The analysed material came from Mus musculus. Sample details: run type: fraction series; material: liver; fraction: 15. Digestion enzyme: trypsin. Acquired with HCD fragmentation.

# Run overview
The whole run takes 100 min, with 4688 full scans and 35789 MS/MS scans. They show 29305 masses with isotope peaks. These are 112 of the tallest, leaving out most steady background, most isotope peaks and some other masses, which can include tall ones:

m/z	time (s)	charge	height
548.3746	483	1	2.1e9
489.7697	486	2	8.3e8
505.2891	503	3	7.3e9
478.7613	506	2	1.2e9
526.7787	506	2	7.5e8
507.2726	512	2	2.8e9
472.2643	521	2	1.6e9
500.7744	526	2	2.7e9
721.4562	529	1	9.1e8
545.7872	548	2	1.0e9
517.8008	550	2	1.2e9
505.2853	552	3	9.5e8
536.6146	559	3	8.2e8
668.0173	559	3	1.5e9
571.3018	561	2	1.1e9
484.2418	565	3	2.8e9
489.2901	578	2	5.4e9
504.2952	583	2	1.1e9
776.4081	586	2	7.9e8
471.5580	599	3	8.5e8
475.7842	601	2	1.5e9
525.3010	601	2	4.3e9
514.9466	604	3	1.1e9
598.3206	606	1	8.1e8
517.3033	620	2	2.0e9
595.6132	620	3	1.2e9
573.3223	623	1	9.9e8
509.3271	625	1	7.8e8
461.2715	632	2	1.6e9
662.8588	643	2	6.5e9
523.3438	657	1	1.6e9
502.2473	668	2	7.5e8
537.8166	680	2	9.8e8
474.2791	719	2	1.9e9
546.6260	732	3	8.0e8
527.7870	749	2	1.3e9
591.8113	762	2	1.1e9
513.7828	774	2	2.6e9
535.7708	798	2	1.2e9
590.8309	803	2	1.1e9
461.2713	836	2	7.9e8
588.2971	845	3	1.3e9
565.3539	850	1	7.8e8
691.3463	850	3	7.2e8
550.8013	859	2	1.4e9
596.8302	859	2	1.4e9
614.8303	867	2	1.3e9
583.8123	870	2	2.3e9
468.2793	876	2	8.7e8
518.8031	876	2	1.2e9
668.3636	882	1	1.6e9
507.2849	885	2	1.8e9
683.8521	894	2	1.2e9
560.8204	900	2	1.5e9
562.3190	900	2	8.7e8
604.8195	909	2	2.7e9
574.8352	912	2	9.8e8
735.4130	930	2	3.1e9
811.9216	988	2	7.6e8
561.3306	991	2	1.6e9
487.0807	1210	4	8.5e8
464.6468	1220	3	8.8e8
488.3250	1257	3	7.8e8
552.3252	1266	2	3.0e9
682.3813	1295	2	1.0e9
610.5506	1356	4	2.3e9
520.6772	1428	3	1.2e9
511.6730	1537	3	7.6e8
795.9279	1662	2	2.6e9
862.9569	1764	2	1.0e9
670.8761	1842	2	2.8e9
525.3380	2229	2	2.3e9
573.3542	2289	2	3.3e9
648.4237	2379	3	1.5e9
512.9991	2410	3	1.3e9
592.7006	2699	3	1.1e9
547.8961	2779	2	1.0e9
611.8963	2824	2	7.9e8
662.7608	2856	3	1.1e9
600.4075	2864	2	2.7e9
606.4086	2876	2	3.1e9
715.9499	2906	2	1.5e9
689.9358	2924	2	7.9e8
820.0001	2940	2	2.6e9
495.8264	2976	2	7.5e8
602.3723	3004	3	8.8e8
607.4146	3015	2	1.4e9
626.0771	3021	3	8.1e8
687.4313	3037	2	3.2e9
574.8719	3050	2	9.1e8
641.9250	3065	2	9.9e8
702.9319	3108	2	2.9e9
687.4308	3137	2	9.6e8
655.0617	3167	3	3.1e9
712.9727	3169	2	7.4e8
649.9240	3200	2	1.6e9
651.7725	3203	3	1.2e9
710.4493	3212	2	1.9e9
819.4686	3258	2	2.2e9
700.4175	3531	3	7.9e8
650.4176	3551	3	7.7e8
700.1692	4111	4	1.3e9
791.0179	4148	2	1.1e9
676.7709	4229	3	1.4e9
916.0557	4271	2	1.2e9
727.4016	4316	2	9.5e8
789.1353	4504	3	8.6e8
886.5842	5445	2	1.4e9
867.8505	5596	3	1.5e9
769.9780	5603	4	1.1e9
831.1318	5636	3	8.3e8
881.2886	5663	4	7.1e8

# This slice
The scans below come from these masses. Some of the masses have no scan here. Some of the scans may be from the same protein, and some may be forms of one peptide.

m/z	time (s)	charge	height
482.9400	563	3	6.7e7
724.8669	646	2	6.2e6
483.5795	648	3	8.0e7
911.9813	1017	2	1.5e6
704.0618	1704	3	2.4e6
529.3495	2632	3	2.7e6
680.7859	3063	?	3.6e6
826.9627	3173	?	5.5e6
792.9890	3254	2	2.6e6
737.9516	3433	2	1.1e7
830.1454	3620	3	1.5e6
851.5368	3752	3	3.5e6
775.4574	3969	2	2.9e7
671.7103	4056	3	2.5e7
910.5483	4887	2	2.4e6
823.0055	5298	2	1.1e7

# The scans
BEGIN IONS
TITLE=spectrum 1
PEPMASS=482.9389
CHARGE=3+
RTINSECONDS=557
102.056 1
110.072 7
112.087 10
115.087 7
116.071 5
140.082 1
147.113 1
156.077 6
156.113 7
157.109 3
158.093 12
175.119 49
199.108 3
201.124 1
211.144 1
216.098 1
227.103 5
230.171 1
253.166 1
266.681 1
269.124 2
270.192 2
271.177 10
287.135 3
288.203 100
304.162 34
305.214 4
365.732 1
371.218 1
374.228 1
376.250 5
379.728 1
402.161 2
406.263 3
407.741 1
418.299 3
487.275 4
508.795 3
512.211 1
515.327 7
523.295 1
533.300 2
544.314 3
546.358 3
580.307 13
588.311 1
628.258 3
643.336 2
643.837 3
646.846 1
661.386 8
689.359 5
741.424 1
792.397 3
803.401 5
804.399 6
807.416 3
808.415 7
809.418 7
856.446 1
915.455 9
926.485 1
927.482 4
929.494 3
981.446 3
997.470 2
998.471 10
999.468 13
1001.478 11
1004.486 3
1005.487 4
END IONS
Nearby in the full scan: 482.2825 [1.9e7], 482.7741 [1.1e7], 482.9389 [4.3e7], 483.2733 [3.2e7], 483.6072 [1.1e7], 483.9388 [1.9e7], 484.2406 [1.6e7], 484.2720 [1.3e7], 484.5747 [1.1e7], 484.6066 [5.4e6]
Candidate: (tmtpro)-ARPETNADLR
Est. probability: 0.99
Protein: Nectin-2 (Nectin2, P32507)
Assigned peaks: 175.12 -> y1 +R | 288.20 -> y2 +L | 588.31 -> y5 +NAD | 689.36 -> y6 +T | 915.46 -> y8 +PE | 376.25 -> b1 +(tmtpro)-A | 266.68 -> b2++ +R | 379.73 -> b4++ +PE | 487.28 -> b6++ +TN | 580.31 -> b8++ +AD | 157.11 -> y1-H2O | 158.09 -> y1-NH3 | 270.19 -> y2-H2O | 271.18 -> y2-NH3 | 515.33 -> b2-NH3 | 741.42 -> b4-NH3 | 371.22 -> b4-NH3++ | 199.11 -> int(PE-CO) | 216.10 -> int(TN) | 227.10 -> int(PE) | 269.12 -> int(TNA-H2O) | 287.14 -> int(TNA) | 402.16 -> int(TNAD) | 628.26 -> int(PETNAD) | 102.06 -> Imm-E | 112.09 -> Imm-R-NH3 | 305.21 -> whole tag

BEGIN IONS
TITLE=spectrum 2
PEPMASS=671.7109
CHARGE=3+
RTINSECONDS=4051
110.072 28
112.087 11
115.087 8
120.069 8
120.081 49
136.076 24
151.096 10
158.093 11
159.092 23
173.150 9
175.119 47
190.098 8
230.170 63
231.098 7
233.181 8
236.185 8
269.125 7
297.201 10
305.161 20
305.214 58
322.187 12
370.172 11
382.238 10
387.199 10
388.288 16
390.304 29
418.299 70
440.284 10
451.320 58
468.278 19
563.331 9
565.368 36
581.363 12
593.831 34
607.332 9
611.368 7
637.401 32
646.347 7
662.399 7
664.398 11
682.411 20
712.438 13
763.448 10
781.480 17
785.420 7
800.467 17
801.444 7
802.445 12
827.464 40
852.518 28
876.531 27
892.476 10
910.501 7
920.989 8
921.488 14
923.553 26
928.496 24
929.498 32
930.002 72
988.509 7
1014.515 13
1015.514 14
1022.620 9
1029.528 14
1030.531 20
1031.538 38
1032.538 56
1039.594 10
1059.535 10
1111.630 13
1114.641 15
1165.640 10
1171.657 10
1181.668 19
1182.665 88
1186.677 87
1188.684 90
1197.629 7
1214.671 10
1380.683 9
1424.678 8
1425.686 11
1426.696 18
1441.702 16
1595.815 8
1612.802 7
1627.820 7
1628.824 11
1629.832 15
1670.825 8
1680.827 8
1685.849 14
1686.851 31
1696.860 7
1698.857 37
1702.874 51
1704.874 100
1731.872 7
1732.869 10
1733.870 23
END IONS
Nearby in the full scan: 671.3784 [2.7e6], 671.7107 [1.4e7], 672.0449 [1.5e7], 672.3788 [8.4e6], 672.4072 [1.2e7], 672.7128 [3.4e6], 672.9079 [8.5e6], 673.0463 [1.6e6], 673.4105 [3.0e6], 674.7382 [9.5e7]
Candidate: (tmtpro)-LFFDTERYWK(tmtpro)
Est. probability: 0.99
Protein: 5-hydroxyisourate hydrolase (Urah, Q9CRB3)
Assigned peaks: 451.32 -> y1 +K(tmtpro) | 637.40 -> y2 +W | 800.47 -> y3 +Y | 593.83 -> y6++ +TER | 1595.82 -> y9 +FFD | 418.30 -> b1 +(tmtpro)-L | 565.37 -> b2 +F | 712.44 -> b3 +F | 827.46 -> b4 +D | 607.33 -> b7++ +TER | 910.50 -> b5-H2O | 390.30 -> a1 | 387.20 -> int(TER) | 112.09 -> Imm-R-NH3 | 120.08 -> Imm-F | 136.08 -> Imm-Y | 159.09 -> Imm-W | 305.21 -> whole tag
Likely co-fragmented peptide: (tmtpro)-YLTVAAVFR [z=2] - 175.12 -> y1 | 322.19 -> y2 | 563.33 -> y5 | 581.36 -> b2 | 662.40 -> y6 | 682.41 -> b3 | 763.45 -> y7 | 781.48 -> b4 | 852.52 -> b5 | 876.53 -> y8 | 923.55 -> b6 | 1022.62 -> b7

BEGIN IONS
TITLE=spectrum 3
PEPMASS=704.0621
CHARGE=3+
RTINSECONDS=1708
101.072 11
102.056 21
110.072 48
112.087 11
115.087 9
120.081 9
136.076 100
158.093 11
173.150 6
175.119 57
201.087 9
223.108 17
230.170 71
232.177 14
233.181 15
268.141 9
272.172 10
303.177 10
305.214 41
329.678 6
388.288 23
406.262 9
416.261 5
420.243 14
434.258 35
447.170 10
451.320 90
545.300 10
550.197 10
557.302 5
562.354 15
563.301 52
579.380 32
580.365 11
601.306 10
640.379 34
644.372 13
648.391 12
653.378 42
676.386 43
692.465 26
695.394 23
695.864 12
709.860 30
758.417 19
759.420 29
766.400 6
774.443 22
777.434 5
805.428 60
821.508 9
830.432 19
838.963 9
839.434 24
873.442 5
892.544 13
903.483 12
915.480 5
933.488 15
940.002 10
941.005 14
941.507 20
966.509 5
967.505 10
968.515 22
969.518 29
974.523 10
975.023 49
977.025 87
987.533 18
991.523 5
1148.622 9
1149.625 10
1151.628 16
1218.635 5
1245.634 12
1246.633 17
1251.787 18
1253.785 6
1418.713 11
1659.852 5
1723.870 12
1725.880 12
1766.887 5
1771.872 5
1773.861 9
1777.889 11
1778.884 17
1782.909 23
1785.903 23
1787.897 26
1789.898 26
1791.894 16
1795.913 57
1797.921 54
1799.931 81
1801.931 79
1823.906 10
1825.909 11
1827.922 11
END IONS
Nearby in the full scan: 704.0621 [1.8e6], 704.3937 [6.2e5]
Candidate: (tmtpro)-EELEQREAELQK(tmtpro)
Est. probability: 0.99
Protein: Eukaryotic translation initiation factor 3 subunit A (Eif3a, P23116)
Assigned peaks: 451.32 -> y1 +K(tmtpro) | 579.38 -> y2 +Q | 692.47 -> y3 +L | 821.51 -> y4 +E | 892.54 -> y5 +A | 653.38 -> y8++ +QRE | 774.44 -> y10++ +LE | 838.96 -> y11++ +E | 434.26 -> b1 +(tmtpro)-E | 563.30 -> b2 +E | 676.39 -> b3 +L | 805.43 -> b4 +E | 933.49 -> b5 +Q | 545.30 -> b6++ +R | 1218.64 -> b7 +E | 1418.71 -> b9 +AE | 709.86 -> b9++ | 766.40 -> b10++ +L | 1659.85 -> b11 +Q | 830.43 -> b11++ | 562.35 -> y2-NH3 | 644.37 -> y8-H2O++ | 915.48 -> b5-H2O | 601.31 -> b7-NH3++ | 406.26 -> a1 | 648.39 -> a3 | 777.43 -> a4 | 101.07 -> Imm-Q | 102.06 -> Imm-E | 112.09 -> Imm-R-NH3 | 305.21 -> whole tag

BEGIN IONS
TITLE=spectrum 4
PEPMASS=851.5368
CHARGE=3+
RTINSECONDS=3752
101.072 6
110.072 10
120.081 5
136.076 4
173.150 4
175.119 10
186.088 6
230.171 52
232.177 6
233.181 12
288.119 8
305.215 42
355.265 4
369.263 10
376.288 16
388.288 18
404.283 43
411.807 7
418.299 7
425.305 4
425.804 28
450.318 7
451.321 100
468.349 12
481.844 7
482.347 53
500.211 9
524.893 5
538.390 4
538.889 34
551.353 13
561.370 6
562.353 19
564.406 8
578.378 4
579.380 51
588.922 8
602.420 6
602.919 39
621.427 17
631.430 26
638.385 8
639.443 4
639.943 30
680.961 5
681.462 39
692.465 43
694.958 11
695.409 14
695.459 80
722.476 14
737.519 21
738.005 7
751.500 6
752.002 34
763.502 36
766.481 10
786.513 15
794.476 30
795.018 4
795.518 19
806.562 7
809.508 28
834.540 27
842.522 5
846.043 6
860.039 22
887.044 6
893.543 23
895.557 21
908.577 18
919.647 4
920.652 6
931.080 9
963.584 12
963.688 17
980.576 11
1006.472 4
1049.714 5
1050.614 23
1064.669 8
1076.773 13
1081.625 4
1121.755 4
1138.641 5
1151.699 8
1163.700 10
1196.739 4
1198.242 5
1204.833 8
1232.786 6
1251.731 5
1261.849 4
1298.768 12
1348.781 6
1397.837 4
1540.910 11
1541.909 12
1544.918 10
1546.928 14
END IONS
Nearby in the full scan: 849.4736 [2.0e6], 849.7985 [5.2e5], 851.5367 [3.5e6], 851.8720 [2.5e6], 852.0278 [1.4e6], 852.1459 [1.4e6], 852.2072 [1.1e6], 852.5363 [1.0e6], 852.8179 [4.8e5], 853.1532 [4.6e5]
Candidate: (tmtpro)-K(tmtpro)LILQGQLSEAALQK(tmtpro)
Est. probability: 0.99
Protein: Ganglioside-induced differentiation-associated protein 2 (Gdap2, Q9DBL2)
Assigned peaks: 451.32 -> y1 +K(tmtpro) | 579.38 -> y2 +Q | 692.47 -> y3 +L | 763.50 -> y4 +A | 834.54 -> y5 +A | 963.58 -> y6 +E | 1050.61 -> y7 +S | 1163.70 -> y8 +L | 1348.78 -> y10 +GQ | 737.52 -> b1 +(tmtpro)-K(tmtpro) | 369.26 -> b1++ | 425.80 -> b2++ +L | 963.69 -> b3 +I | 482.35 -> b3++ | 1076.77 -> b4 +L | 538.89 -> b4++ | 1204.83 -> b5 +Q | 602.92 -> b5++ | 1261.85 -> b6 +G | 631.43 -> b6++ | 695.46 -> b7++ +Q | 752.00 -> b8++ +L | 795.52 -> b9++ +S | 860.04 -> b10++ +E | 895.56 -> b11++ +A | 931.08 -> b12++ +A | 561.37 -> y2-H2O | 562.35 -> y2-NH3 | 786.51 -> b9-H2O++ | 887.04 -> b11-NH3++ | 186.09 -> int(QG) | 288.12 -> int(SEA) | 101.07 -> Imm-Q | 305.22 -> whole tag
Likely co-fragmented peptide: (tmtpro)-VFSGVVSTGLK(tmtpro) [z=2] - 551.35 -> b2 | 564.41 -> y2 | 621.43 -> y3 | 638.39 -> b3 | 695.41 -> b4 | 722.48 -> y4 | 794.48 -> b5 | 809.51 -> y5 | 893.54 -> b6 | 908.58 -> y6 | 980.58 -> b7 | 1064.67 -> y8 | 1081.63 -> b8 | 1138.64 -> b9 | 1151.70 -> y9 | 1251.73 -> b10 | 1298.77 -> y10

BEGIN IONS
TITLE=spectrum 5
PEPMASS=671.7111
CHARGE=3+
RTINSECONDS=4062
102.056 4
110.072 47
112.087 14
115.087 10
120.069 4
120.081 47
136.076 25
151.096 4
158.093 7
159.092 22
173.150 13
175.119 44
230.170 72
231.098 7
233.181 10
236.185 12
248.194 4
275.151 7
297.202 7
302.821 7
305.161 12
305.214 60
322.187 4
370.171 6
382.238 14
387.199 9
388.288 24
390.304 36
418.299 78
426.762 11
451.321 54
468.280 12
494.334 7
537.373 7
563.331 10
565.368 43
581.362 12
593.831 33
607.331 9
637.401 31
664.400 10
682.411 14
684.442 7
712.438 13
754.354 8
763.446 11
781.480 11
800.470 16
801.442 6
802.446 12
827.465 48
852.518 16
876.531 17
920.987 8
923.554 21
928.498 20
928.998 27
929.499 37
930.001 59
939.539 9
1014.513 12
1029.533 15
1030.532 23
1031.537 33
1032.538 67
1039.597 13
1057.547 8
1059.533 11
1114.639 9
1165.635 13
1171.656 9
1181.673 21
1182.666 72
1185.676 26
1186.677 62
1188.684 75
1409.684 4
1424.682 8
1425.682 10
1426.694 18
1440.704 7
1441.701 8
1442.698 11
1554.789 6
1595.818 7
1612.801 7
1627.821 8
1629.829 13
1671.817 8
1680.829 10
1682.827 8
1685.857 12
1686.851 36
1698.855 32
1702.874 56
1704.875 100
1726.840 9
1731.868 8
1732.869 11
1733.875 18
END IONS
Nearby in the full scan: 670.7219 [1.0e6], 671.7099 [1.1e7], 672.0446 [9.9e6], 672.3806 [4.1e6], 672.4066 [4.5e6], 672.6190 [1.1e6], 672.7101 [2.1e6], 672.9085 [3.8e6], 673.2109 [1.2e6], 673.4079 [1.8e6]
The same precursor as scan 2 and at about the same time. The peaks in common include that scan's b3, b4, b7++, y1, y2, y3, y6++ and y9.
Candidate: (tmtpro)-LFFDTERYWK(tmtpro)
Est. probability: 0.99
Protein: 5-hydroxyisourate hydrolase (Urah, Q9CRB3)
Assigned peaks: 451.32 -> y1 +K(tmtpro) | 637.40 -> y2 +W | 800.47 -> y3 +Y | 593.83 -> y6++ +TER | 1595.82 -> y9 +FFD | 418.30 -> b1 +(tmtpro)-L | 565.37 -> b2 +F | 712.44 -> b3 +F | 827.47 -> b4 +D | 1057.55 -> b6 +TE | 607.33 -> b7++ +R | 939.54 -> y4-NH3 | 390.30 -> a1 | 537.37 -> a2 | 684.44 -> a3 | 387.20 -> int(TER) | 102.06 -> Imm-E | 112.09 -> Imm-R-NH3 | 120.08 -> Imm-F | 136.08 -> Imm-Y | 159.09 -> Imm-W | 305.21 -> whole tag
Likely co-fragmented peptide: (tmtpro)-YLTVAAVFR [z=2] - 175.12 -> y1 | 322.19 -> y2 | 563.33 -> y5 | 581.36 -> b2 | 682.41 -> b3 | 763.45 -> y7 | 781.48 -> b4 | 852.52 -> b5 | 876.53 -> y8 | 923.55 -> b6

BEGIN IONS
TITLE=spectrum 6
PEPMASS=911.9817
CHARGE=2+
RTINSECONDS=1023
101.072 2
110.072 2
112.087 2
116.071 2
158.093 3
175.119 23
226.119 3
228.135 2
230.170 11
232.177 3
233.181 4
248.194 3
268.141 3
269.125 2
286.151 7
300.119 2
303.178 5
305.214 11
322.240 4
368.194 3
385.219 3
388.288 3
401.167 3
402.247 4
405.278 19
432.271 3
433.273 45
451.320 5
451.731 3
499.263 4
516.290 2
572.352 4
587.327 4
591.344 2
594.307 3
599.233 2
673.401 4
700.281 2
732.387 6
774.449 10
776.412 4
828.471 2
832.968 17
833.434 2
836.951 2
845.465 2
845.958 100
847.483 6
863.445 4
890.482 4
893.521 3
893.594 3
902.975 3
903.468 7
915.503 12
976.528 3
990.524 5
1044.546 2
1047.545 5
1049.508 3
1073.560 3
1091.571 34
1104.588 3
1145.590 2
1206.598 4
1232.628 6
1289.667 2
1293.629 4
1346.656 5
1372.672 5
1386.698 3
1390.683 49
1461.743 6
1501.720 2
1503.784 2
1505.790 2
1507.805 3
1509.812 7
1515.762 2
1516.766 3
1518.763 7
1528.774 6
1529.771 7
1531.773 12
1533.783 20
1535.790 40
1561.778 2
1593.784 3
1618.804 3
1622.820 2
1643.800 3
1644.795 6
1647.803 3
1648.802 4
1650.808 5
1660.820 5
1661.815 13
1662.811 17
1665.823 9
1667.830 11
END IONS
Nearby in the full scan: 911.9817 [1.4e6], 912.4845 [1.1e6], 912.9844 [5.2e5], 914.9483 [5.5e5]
Candidate: (tmtpro)-QPSDTSETTGLVQR
Est. probability: 0.99
Protein: Rho guanine nucleotide exchange factor 11 (Arhgef11, Q68FM7)
Assigned peaks: 175.12 -> y1 +R | 303.18 -> y2 +Q | 402.25 -> y3 +V | 572.35 -> y5 +GL | 673.40 -> y6 +T | 774.45 -> y7 +T | 990.52 -> y9 +SE | 1091.57 -> y10 +T | 1206.60 -> y11 +D | 1293.63 -> y12 +S | 1390.68 -> y13 +P | 433.27 -> b1 +(tmtpro)-Q | 732.39 -> b4 +PSD | 833.43 -> b5 +T | 1049.51 -> b7 +SE | 158.09 -> y1-NH3 | 286.15 -> y2-NH3 | 385.22 -> y3-NH3 | 1073.56 -> y10-H2O | 1372.67 -> y13-H2O | 405.28 -> a1 | 902.98 -> prec-H2O++ | 903.47 -> prec-NH3++ | 300.12 -> int(PSD) | 401.17 -> int(PSDT) | 101.07 -> Imm-Q | 112.09 -> Imm-R-NH3 | 305.21 -> whole tag

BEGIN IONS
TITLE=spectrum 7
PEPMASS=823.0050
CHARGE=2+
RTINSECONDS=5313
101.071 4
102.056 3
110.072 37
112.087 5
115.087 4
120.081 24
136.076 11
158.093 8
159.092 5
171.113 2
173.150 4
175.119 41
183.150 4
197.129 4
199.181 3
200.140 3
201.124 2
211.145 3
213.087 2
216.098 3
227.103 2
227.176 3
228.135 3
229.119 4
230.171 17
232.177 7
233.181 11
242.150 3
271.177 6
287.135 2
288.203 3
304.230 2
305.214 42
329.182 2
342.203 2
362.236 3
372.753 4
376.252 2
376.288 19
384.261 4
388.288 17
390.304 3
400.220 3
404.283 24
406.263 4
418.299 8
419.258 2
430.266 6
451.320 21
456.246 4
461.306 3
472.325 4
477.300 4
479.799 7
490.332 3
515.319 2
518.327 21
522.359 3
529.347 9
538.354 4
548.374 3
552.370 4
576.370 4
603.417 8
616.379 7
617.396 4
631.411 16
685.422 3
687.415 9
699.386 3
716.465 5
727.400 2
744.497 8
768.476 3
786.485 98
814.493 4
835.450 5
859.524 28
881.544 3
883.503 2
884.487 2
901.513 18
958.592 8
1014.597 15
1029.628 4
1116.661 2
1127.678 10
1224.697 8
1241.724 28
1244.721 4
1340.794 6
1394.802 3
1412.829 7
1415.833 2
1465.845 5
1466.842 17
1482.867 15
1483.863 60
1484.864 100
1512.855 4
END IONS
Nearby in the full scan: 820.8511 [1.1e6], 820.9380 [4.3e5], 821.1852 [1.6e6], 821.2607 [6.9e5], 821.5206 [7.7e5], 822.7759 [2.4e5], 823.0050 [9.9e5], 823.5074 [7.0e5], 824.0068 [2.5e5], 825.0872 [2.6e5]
Candidate: (tmtpro)-VNILDVASGALLR
Est. probability: 0.99
Protein: Transducin beta-like protein 3 (Tbl3, Q8C4J7)
Assigned peaks: 175.12 -> y1 +R | 288.20 -> y2 +L | 472.33 -> y4 +AL | 529.35 -> y5 +G | 616.38 -> y6 +S | 687.42 -> y7 +A | 786.49 -> y8 +V | 901.51 -> y9 +D | 1014.60 -> y10 +L | 1127.68 -> y11 +I | 1241.72 -> y12 +N | 404.28 -> b1 +(tmtpro)-V | 518.33 -> b2 +N | 631.41 -> b3 +I | 744.50 -> b4 +L | 859.52 -> b5 +D | 958.59 -> b6 +V | 1029.63 -> b7 +A | 1116.66 -> b8 +S | 1244.72 -> b10 +GA | 158.09 -> y1-NH3 | 271.18 -> y2-NH3 | 384.26 -> y3-NH3 | 768.48 -> y8-H2O | 883.50 -> y9-H2O | 884.49 -> y9-NH3 | 1224.70 -> y12-NH3 | 376.29 -> a1 | 490.33 -> a2 | 603.42 -> a3 | 814.49 -> prec-NH3++ | 171.11 -> int(VA) | 199.18 -> int(IL-CO) | 200.14 -> int(NI-CO) | 201.12 -> int(LD-CO) | 216.10 -> int(ASG) | 227.18 -> int(IL) | 228.14 -> int(NI) | 229.12 -> int(LD) | 242.15 -> int(GAL) | 287.14 -> int(ASGA) | 329.18 -> int(SGAL) | 342.20 -> int(ILD) | 456.25 -> int(NILD) | 112.09 -> Imm-R-NH3 | 305.21 -> whole tag

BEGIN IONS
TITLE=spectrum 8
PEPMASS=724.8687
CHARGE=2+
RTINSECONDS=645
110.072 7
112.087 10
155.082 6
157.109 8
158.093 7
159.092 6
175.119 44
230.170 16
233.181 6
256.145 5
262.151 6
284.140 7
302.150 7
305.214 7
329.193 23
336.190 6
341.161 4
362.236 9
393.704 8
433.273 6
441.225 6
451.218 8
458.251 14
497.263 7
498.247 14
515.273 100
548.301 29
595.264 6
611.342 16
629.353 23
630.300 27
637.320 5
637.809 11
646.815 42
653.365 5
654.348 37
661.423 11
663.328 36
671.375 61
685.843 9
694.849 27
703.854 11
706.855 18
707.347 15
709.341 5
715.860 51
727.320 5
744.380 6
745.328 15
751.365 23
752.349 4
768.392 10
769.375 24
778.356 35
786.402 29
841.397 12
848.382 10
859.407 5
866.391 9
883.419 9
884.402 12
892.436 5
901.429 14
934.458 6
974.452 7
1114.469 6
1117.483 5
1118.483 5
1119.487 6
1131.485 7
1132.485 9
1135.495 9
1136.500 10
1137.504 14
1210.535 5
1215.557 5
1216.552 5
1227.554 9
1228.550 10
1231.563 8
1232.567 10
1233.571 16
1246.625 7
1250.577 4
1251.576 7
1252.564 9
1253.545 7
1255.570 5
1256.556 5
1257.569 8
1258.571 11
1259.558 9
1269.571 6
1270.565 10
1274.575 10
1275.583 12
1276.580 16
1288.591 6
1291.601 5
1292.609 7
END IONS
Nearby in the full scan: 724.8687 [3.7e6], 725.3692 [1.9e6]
Candidate: (tmtpro)-GADDDRGPWR
Est. probability: 0.99
Protein: Eukaryotic translation initiation factor 3 subunit A (Eif3a, P23116)
Assigned peaks: 175.12 -> y1 +R | 458.25 -> y3 +PW | 515.27 -> y4 +G | 671.38 -> y5 +R | 336.19 -> y5++ | 786.40 -> y6 +D | 393.70 -> y6++ | 901.43 -> y7 +D | 451.22 -> y7++ | 362.24 -> b1 +(tmtpro)-G | 433.27 -> b2 +A | 548.30 -> b3 +D | 663.33 -> b4 +D | 778.36 -> b5 +D | 934.46 -> b6 +R | 637.81 -> b9++ +GPW | 157.11 -> y1-H2O | 158.09 -> y1-NH3 | 441.23 -> y3-NH3 | 497.26 -> y4-H2O | 498.25 -> y4-NH3 | 654.35 -> y5-NH3 | 768.39 -> y6-H2O | 769.38 -> y6-NH3 | 883.42 -> y7-H2O | 884.40 -> y7-NH3 | 974.45 -> b7-NH3 | 715.86 -> prec-H2O++ | 155.08 -> int(GP) | 256.15 -> int(PW-CO) | 284.14 -> int(PW) | 341.16 -> int(GPW) | 112.09 -> Imm-R-NH3 | 159.09 -> Imm-W | 305.21 -> whole tag

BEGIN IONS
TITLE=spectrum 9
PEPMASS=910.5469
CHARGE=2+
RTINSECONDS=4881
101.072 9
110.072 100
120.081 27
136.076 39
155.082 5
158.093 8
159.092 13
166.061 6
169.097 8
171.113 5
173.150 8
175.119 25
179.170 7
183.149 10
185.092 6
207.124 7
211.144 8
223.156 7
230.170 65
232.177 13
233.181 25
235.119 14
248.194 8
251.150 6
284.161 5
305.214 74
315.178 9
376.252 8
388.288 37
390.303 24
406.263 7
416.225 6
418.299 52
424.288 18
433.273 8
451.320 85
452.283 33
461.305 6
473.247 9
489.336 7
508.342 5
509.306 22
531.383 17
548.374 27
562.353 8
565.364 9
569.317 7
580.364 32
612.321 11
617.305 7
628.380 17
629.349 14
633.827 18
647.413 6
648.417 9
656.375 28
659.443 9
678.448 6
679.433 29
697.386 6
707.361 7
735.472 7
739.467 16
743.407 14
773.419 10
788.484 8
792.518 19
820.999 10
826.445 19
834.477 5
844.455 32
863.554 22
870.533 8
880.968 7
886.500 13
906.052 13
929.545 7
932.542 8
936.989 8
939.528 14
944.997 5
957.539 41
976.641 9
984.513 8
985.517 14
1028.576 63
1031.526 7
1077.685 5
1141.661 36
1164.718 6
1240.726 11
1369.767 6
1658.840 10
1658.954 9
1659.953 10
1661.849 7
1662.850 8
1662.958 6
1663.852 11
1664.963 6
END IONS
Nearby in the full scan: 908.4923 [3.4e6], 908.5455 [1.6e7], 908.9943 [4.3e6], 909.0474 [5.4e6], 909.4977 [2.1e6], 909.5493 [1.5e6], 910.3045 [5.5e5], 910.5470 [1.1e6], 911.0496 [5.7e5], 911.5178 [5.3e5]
Candidate: (tmtpro)-FGFSTLALVEK(tmtpro)
Est. probability: 0.99
Protein: Target of rapamycin complex 2 subunit MAPKAP1 (Mapkap1, Q8BKH7)
Assigned peaks: 451.32 -> y1 +K(tmtpro) | 580.36 -> y2 +E | 679.43 -> y3 +V | 792.52 -> y4 +L | 863.55 -> y5 +A | 976.64 -> y6 +L | 1077.69 -> y7 +T | 1164.72 -> y8 +S | 452.28 -> b1 +(tmtpro)-F | 509.31 -> b2 +G | 656.38 -> b3 +F | 743.41 -> b4 +S | 844.46 -> b5 +T | 957.54 -> b6 +L | 1028.58 -> b7 +A | 1141.66 -> b8 +L | 1240.73 -> b9 +V | 1369.77 -> b10 +E | 562.35 -> y2-H2O | 826.45 -> b5-H2O | 939.53 -> b6-H2O | 424.29 -> a1 | 628.38 -> a3 | 929.55 -> a6 | 120.08 -> Imm-F | 305.21 -> whole tag

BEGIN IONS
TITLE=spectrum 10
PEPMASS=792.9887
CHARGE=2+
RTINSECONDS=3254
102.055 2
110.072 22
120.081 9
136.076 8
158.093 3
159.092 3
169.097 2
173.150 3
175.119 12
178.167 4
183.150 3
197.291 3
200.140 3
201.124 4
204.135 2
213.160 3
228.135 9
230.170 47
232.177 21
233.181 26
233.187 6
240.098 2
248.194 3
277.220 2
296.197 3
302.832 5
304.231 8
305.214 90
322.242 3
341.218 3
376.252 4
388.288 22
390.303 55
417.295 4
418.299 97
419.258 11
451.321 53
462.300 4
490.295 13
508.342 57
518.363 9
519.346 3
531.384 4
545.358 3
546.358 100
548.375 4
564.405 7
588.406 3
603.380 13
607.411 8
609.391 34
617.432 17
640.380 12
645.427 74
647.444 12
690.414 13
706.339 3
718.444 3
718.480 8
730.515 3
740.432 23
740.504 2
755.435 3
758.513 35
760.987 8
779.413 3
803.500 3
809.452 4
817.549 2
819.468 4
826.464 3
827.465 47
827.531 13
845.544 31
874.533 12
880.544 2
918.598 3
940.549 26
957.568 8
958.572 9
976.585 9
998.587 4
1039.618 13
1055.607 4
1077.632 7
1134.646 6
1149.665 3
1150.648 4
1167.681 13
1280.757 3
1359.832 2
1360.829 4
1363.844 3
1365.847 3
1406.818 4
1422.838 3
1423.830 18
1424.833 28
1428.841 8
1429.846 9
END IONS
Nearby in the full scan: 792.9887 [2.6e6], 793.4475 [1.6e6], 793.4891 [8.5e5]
Candidate: (tmtpro)-IQVLSMTGK(tmtpro)
Est. probability: 0.99
Protein: Mitochondrial ornithine transporter 1 (Slc25a15, Q9WVD5)
Assigned peaks: 451.32 -> y1 +K(tmtpro) | 508.34 -> y2 +G | 609.39 -> y3 +T | 740.43 -> y4 +M | 827.47 -> y5 +S | 940.55 -> y6 +L | 1039.62 -> y7 +V | 1167.68 -> y8 +Q | 418.30 -> b1 +(tmtpro)-I | 546.36 -> b2 +Q | 645.43 -> b3 +V | 758.51 -> b4 +L | 845.54 -> b5 +S | 976.59 -> b6 +M | 1077.63 -> b7 +T | 1134.65 -> b8 +G | 809.45 -> y5-H2O | 1149.67 -> y8-H2O | 1150.65 -> y8-NH3 | 740.50 -> b4-H2O | 827.53 -> b5-H2O | 958.57 -> b6-H2O | 390.30 -> a1 | 518.36 -> a2 | 617.43 -> a3 | 730.52 -> a4 | 817.55 -> a5 | 200.14 -> int(QV-CO) | 201.12 -> int(LS) | 213.16 -> int(VL) | 228.14 -> int(QV) | 341.22 -> int(QVL) | 305.21 -> whole tag

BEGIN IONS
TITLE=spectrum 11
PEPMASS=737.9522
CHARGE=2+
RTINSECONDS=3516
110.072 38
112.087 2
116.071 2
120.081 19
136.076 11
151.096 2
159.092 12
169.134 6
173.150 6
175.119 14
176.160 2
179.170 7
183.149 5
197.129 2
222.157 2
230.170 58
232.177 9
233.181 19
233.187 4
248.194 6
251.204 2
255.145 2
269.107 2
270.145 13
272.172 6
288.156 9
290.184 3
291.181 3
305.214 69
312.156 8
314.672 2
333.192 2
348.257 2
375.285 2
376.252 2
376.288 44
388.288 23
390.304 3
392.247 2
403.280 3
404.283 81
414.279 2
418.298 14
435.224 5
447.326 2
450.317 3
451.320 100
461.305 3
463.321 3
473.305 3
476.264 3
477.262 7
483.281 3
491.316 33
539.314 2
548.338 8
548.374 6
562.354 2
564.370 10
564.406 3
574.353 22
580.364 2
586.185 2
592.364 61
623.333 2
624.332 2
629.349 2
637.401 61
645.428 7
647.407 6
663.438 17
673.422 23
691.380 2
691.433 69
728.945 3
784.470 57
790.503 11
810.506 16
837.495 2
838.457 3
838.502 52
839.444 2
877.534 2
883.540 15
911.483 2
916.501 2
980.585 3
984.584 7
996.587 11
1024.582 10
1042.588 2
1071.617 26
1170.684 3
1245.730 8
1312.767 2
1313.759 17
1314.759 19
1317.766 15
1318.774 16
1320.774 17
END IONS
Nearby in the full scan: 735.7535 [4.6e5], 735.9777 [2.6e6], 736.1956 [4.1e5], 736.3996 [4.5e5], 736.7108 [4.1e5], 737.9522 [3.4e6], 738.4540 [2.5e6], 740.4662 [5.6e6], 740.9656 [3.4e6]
Candidate: (tmtpro)-VSTVFWK(tmtpro)
Est. probability: 0.99
Protein: Eukaryotic translation initiation factor 3 subunit A (Eif3a, P23116)
Assigned peaks: 451.32 -> y1 +K(tmtpro) | 637.40 -> y2 +W | 784.47 -> y3 +F | 883.54 -> y4 +V | 984.58 -> y5 +T | 1071.62 -> y6 +S | 404.28 -> b1 +(tmtpro)-V | 491.32 -> b2 +S | 592.36 -> b3 +T | 691.43 -> b4 +V | 838.50 -> b5 +F | 1024.58 -> b6 +W | 473.31 -> b2-H2O | 574.35 -> b3-H2O | 673.42 -> b4-H2O | 376.29 -> a1 | 463.32 -> a2 | 564.37 -> a3 | 663.44 -> a4 | 810.51 -> a5 | 996.59 -> a6 | 728.95 -> prec-H2O++ | 270.15 -> int(STV-H2O) | 288.16 -> int(STV) | 435.22 -> int(STVF) | 120.08 -> Imm-F | 159.09 -> Imm-W | 305.21 -> whole tag

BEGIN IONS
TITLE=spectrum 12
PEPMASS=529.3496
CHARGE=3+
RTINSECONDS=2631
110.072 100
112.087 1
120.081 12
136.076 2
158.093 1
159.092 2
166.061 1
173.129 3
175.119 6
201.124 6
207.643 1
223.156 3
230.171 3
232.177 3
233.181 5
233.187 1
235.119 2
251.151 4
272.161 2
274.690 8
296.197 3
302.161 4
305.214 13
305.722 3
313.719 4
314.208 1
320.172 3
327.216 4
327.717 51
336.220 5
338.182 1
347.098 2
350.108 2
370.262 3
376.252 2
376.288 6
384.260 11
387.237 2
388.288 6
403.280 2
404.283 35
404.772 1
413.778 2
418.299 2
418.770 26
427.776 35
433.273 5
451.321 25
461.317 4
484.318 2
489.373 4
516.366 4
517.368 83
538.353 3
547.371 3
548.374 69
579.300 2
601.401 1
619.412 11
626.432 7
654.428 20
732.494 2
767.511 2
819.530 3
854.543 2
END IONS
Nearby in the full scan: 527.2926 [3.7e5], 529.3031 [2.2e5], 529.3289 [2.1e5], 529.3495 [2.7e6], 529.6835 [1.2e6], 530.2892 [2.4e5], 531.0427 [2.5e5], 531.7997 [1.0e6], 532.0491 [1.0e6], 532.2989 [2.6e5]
Candidate: (tmtpro)-VIHLSLAPK(tmtpro)
Est. probability: 0.99
Protein: Protein RRP5 homolog (Pdcd11, Q6NS46)
Assigned peaks: 451.32 -> y1 +K(tmtpro) | 548.37 -> y2 +P | 274.69 -> y2++ | 619.41 -> y3 +A | 732.49 -> y4 +L | 819.53 -> y5 +S | 404.28 -> b1 +(tmtpro)-V | 517.37 -> b2 +I | 654.43 -> b3 +H | 327.72 -> b3++ | 767.51 -> b4 +L | 384.26 -> b4++ | 854.54 -> b5 +S | 427.78 -> b5++ | 484.32 -> b6++ +L | 601.40 -> y3-H2O | 418.77 -> b5-H2O++ | 376.29 -> a1 | 489.37 -> a2 | 626.43 -> a3 | 173.13 -> int(LS-CO) | 201.12 -> int(LS) | 223.16 -> int(IH-CO) | 251.15 -> int(IH) | 272.16 -> int(SLA) | 296.20 -> int(LSL-H2O) | 314.21 -> int(LSL) | 320.17 -> int(HLS-H2O) | 338.18 -> int(HLS) | 110.07 -> Imm-H | 305.21 -> whole tag

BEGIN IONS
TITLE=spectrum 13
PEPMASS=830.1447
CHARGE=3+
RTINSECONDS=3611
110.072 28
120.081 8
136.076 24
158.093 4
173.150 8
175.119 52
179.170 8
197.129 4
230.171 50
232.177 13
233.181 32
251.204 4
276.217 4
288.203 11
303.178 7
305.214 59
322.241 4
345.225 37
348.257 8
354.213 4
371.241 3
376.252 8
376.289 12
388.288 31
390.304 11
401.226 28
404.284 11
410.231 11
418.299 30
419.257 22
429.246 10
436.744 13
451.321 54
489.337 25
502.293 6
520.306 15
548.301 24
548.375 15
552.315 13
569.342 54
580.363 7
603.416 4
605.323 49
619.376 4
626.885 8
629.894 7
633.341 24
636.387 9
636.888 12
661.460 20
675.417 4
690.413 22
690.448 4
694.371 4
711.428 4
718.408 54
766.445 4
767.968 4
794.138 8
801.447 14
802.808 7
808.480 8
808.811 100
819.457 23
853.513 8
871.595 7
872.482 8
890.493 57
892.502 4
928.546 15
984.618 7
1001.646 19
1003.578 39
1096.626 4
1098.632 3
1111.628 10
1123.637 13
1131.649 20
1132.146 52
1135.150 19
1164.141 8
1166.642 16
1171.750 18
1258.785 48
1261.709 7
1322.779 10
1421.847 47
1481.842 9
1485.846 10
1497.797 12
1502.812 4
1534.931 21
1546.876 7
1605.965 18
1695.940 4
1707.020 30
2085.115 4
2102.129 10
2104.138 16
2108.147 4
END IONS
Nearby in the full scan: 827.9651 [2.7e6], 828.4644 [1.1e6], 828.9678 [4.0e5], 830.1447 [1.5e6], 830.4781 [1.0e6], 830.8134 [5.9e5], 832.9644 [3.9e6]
Candidate: (tmtpro)-NEGITALYSGLK(tmtpro)PTM(ox)IR
Est. probability: 0.99
Protein: Mitochondrial ornithine transporter 1 (Slc25a15, Q9WVD5)
Assigned peaks: 175.12 -> y1 +R | 288.20 -> y2 +I | 633.34 -> y5 +PTM(ox) | 1322.78 -> y9 | 1485.85 -> y10 +Y | 419.26 -> b1 +(tmtpro)-N | 548.30 -> b2 +E | 605.32 -> b3 +G | 718.41 -> b4 +I | 819.46 -> b5 +T | 890.49 -> b6 +A | 1003.58 -> b7 +L | 1166.64 -> b8 +Y | 928.55 -> b12++ | 158.09 -> y1-NH3 | 371.24 -> y3-CH4SO | 569.34 -> y5-CH4SO | 1001.65 -> y6-CH4SO | 1171.75 -> y8-CH4SO | 1258.79 -> y9-CH4SO | 1421.85 -> y10-CH4SO | 1534.93 -> y11-CH4SO | 1605.97 -> y12-CH4SO | 1707.02 -> y13-CH4SO | 801.45 -> b5-H2O | 872.48 -> b6-H2O | 520.31 -> a2 | 690.41 -> a4 | 808.81 -> prec-CH4SO+++ | 603.42 -> int(GLK(tmtpro)) | 690.45 -> int(SGLK(tmtpro)) | 136.08 -> Imm-Y | 305.21 -> whole tag

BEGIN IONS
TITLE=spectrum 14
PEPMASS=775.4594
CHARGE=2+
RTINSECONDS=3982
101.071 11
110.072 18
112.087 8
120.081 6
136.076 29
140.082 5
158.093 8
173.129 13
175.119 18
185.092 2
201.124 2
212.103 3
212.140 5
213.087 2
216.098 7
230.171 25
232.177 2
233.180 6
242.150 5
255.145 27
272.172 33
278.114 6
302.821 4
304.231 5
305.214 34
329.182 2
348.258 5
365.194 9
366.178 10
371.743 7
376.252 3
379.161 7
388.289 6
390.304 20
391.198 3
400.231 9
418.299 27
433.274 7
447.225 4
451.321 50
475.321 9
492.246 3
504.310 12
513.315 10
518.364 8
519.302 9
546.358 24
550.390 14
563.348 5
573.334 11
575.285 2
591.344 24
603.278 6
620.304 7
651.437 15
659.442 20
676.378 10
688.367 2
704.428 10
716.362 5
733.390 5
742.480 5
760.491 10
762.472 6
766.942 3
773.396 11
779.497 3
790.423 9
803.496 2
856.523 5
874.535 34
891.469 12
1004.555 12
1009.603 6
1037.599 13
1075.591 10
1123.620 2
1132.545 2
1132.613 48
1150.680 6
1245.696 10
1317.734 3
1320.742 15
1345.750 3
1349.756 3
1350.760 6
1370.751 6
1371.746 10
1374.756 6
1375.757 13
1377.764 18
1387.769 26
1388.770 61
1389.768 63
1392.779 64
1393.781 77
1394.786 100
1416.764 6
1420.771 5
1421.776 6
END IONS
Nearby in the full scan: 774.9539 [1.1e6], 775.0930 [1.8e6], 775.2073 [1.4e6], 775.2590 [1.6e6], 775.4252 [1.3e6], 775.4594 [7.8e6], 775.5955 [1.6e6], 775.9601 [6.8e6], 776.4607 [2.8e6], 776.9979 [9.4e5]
Candidate: (tmtpro)-LGALTNYLQPR
Est. probability: 0.99
Protein: Transport and Golgi organization 2 homolog (Tango2, P54797)
Assigned peaks: 175.12 -> y1 +R | 272.17 -> y2 +P | 400.23 -> y3 +Q | 513.32 -> y4 +L | 676.38 -> y5 +Y | 790.42 -> y6 +N | 891.47 -> y7 +T | 1004.56 -> y8 +L | 1075.59 -> y9 +A | 1132.61 -> y10 +G | 418.30 -> b1 +(tmtpro)-L | 475.32 -> b2 +G | 546.36 -> b3 +A | 659.44 -> b4 +L | 760.49 -> b5 +T | 874.54 -> b6 +N | 1037.60 -> b7 +Y | 1150.68 -> b8 +L | 158.09 -> y1-NH3 | 255.15 -> y2-NH3 | 773.40 -> y6-NH3 | 742.48 -> b5-H2O | 856.52 -> b6-H2O | 390.30 -> a1 | 518.36 -> a3 | 1009.60 -> a7 | 766.94 -> prec-NH3++ | 242.15 -> int(GAL) | 329.18 -> int(LTN) | 379.16 -> int(TNY) | 391.20 -> int(NYL) | 492.25 -> int(LTNY) | 101.07 -> Imm-Q | 112.09 -> Imm-R-NH3 | 136.08 -> Imm-Y | 305.21 -> whole tag

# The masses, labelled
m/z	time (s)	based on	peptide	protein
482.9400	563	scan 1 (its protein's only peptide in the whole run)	(tmtpro)-ARPETNADLR	Nectin2 (rests on one peptide)
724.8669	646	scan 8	(tmtpro)-GADDDRGPWR	Eif3a
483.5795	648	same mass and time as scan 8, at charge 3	(tmtpro)-GADDDRGPWR	Eif3a
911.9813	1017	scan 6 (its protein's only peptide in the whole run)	(tmtpro)-QPSDTSETTGLVQR	Arhgef11 (rests on one peptide)
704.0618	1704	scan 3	(tmtpro)-EELEQREAELQK(tmtpro)	Eif3a
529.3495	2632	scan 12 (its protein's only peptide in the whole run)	(tmtpro)-VIHLSLAPK(tmtpro)	Pdcd11 (rests on one peptide)
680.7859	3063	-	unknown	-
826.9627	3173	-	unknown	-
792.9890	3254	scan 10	(tmtpro)-IQVLSMTGK(tmtpro)	Slc25a15
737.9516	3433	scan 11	(tmtpro)-VSTVFWK(tmtpro)	Eif3a
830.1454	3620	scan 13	(tmtpro)-NEGITALYSGLK(tmtpro)PTM(ox)IR	Slc25a15
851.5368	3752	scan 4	(tmtpro)-K(tmtpro)LILQGQLSEAALQK(tmtpro)	Gdap2
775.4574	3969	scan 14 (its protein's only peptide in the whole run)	(tmtpro)-LGALTNYLQPR	Tango2 (rests on one peptide)
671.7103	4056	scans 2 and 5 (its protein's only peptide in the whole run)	(tmtpro)-LFFDTERYWK(tmtpro)	Urah (rests on one peptide)
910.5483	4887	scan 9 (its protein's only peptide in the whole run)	(tmtpro)-FGFSTLALVEK(tmtpro)	Mapkap1 (rests on one peptide)
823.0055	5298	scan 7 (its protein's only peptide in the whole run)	(tmtpro)-VNILDVASGALLR	Tbl3 (rests on one peptide)

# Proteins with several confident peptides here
- Scans 3, 8 and 11: 3 peptides of Eukaryotic translation initiation factor 3 subunit A (Eif3a, P23116). These scans cover residues 279-285, 592-603 and 1102-1111 of its 1344 residues.
- Scans 10 and 13: 2 peptides of Mitochondrial ornithine transporter 1 (Slc25a15, Q9WVD5). These scans cover residues 237-245 and 259-275 of its 301 residues.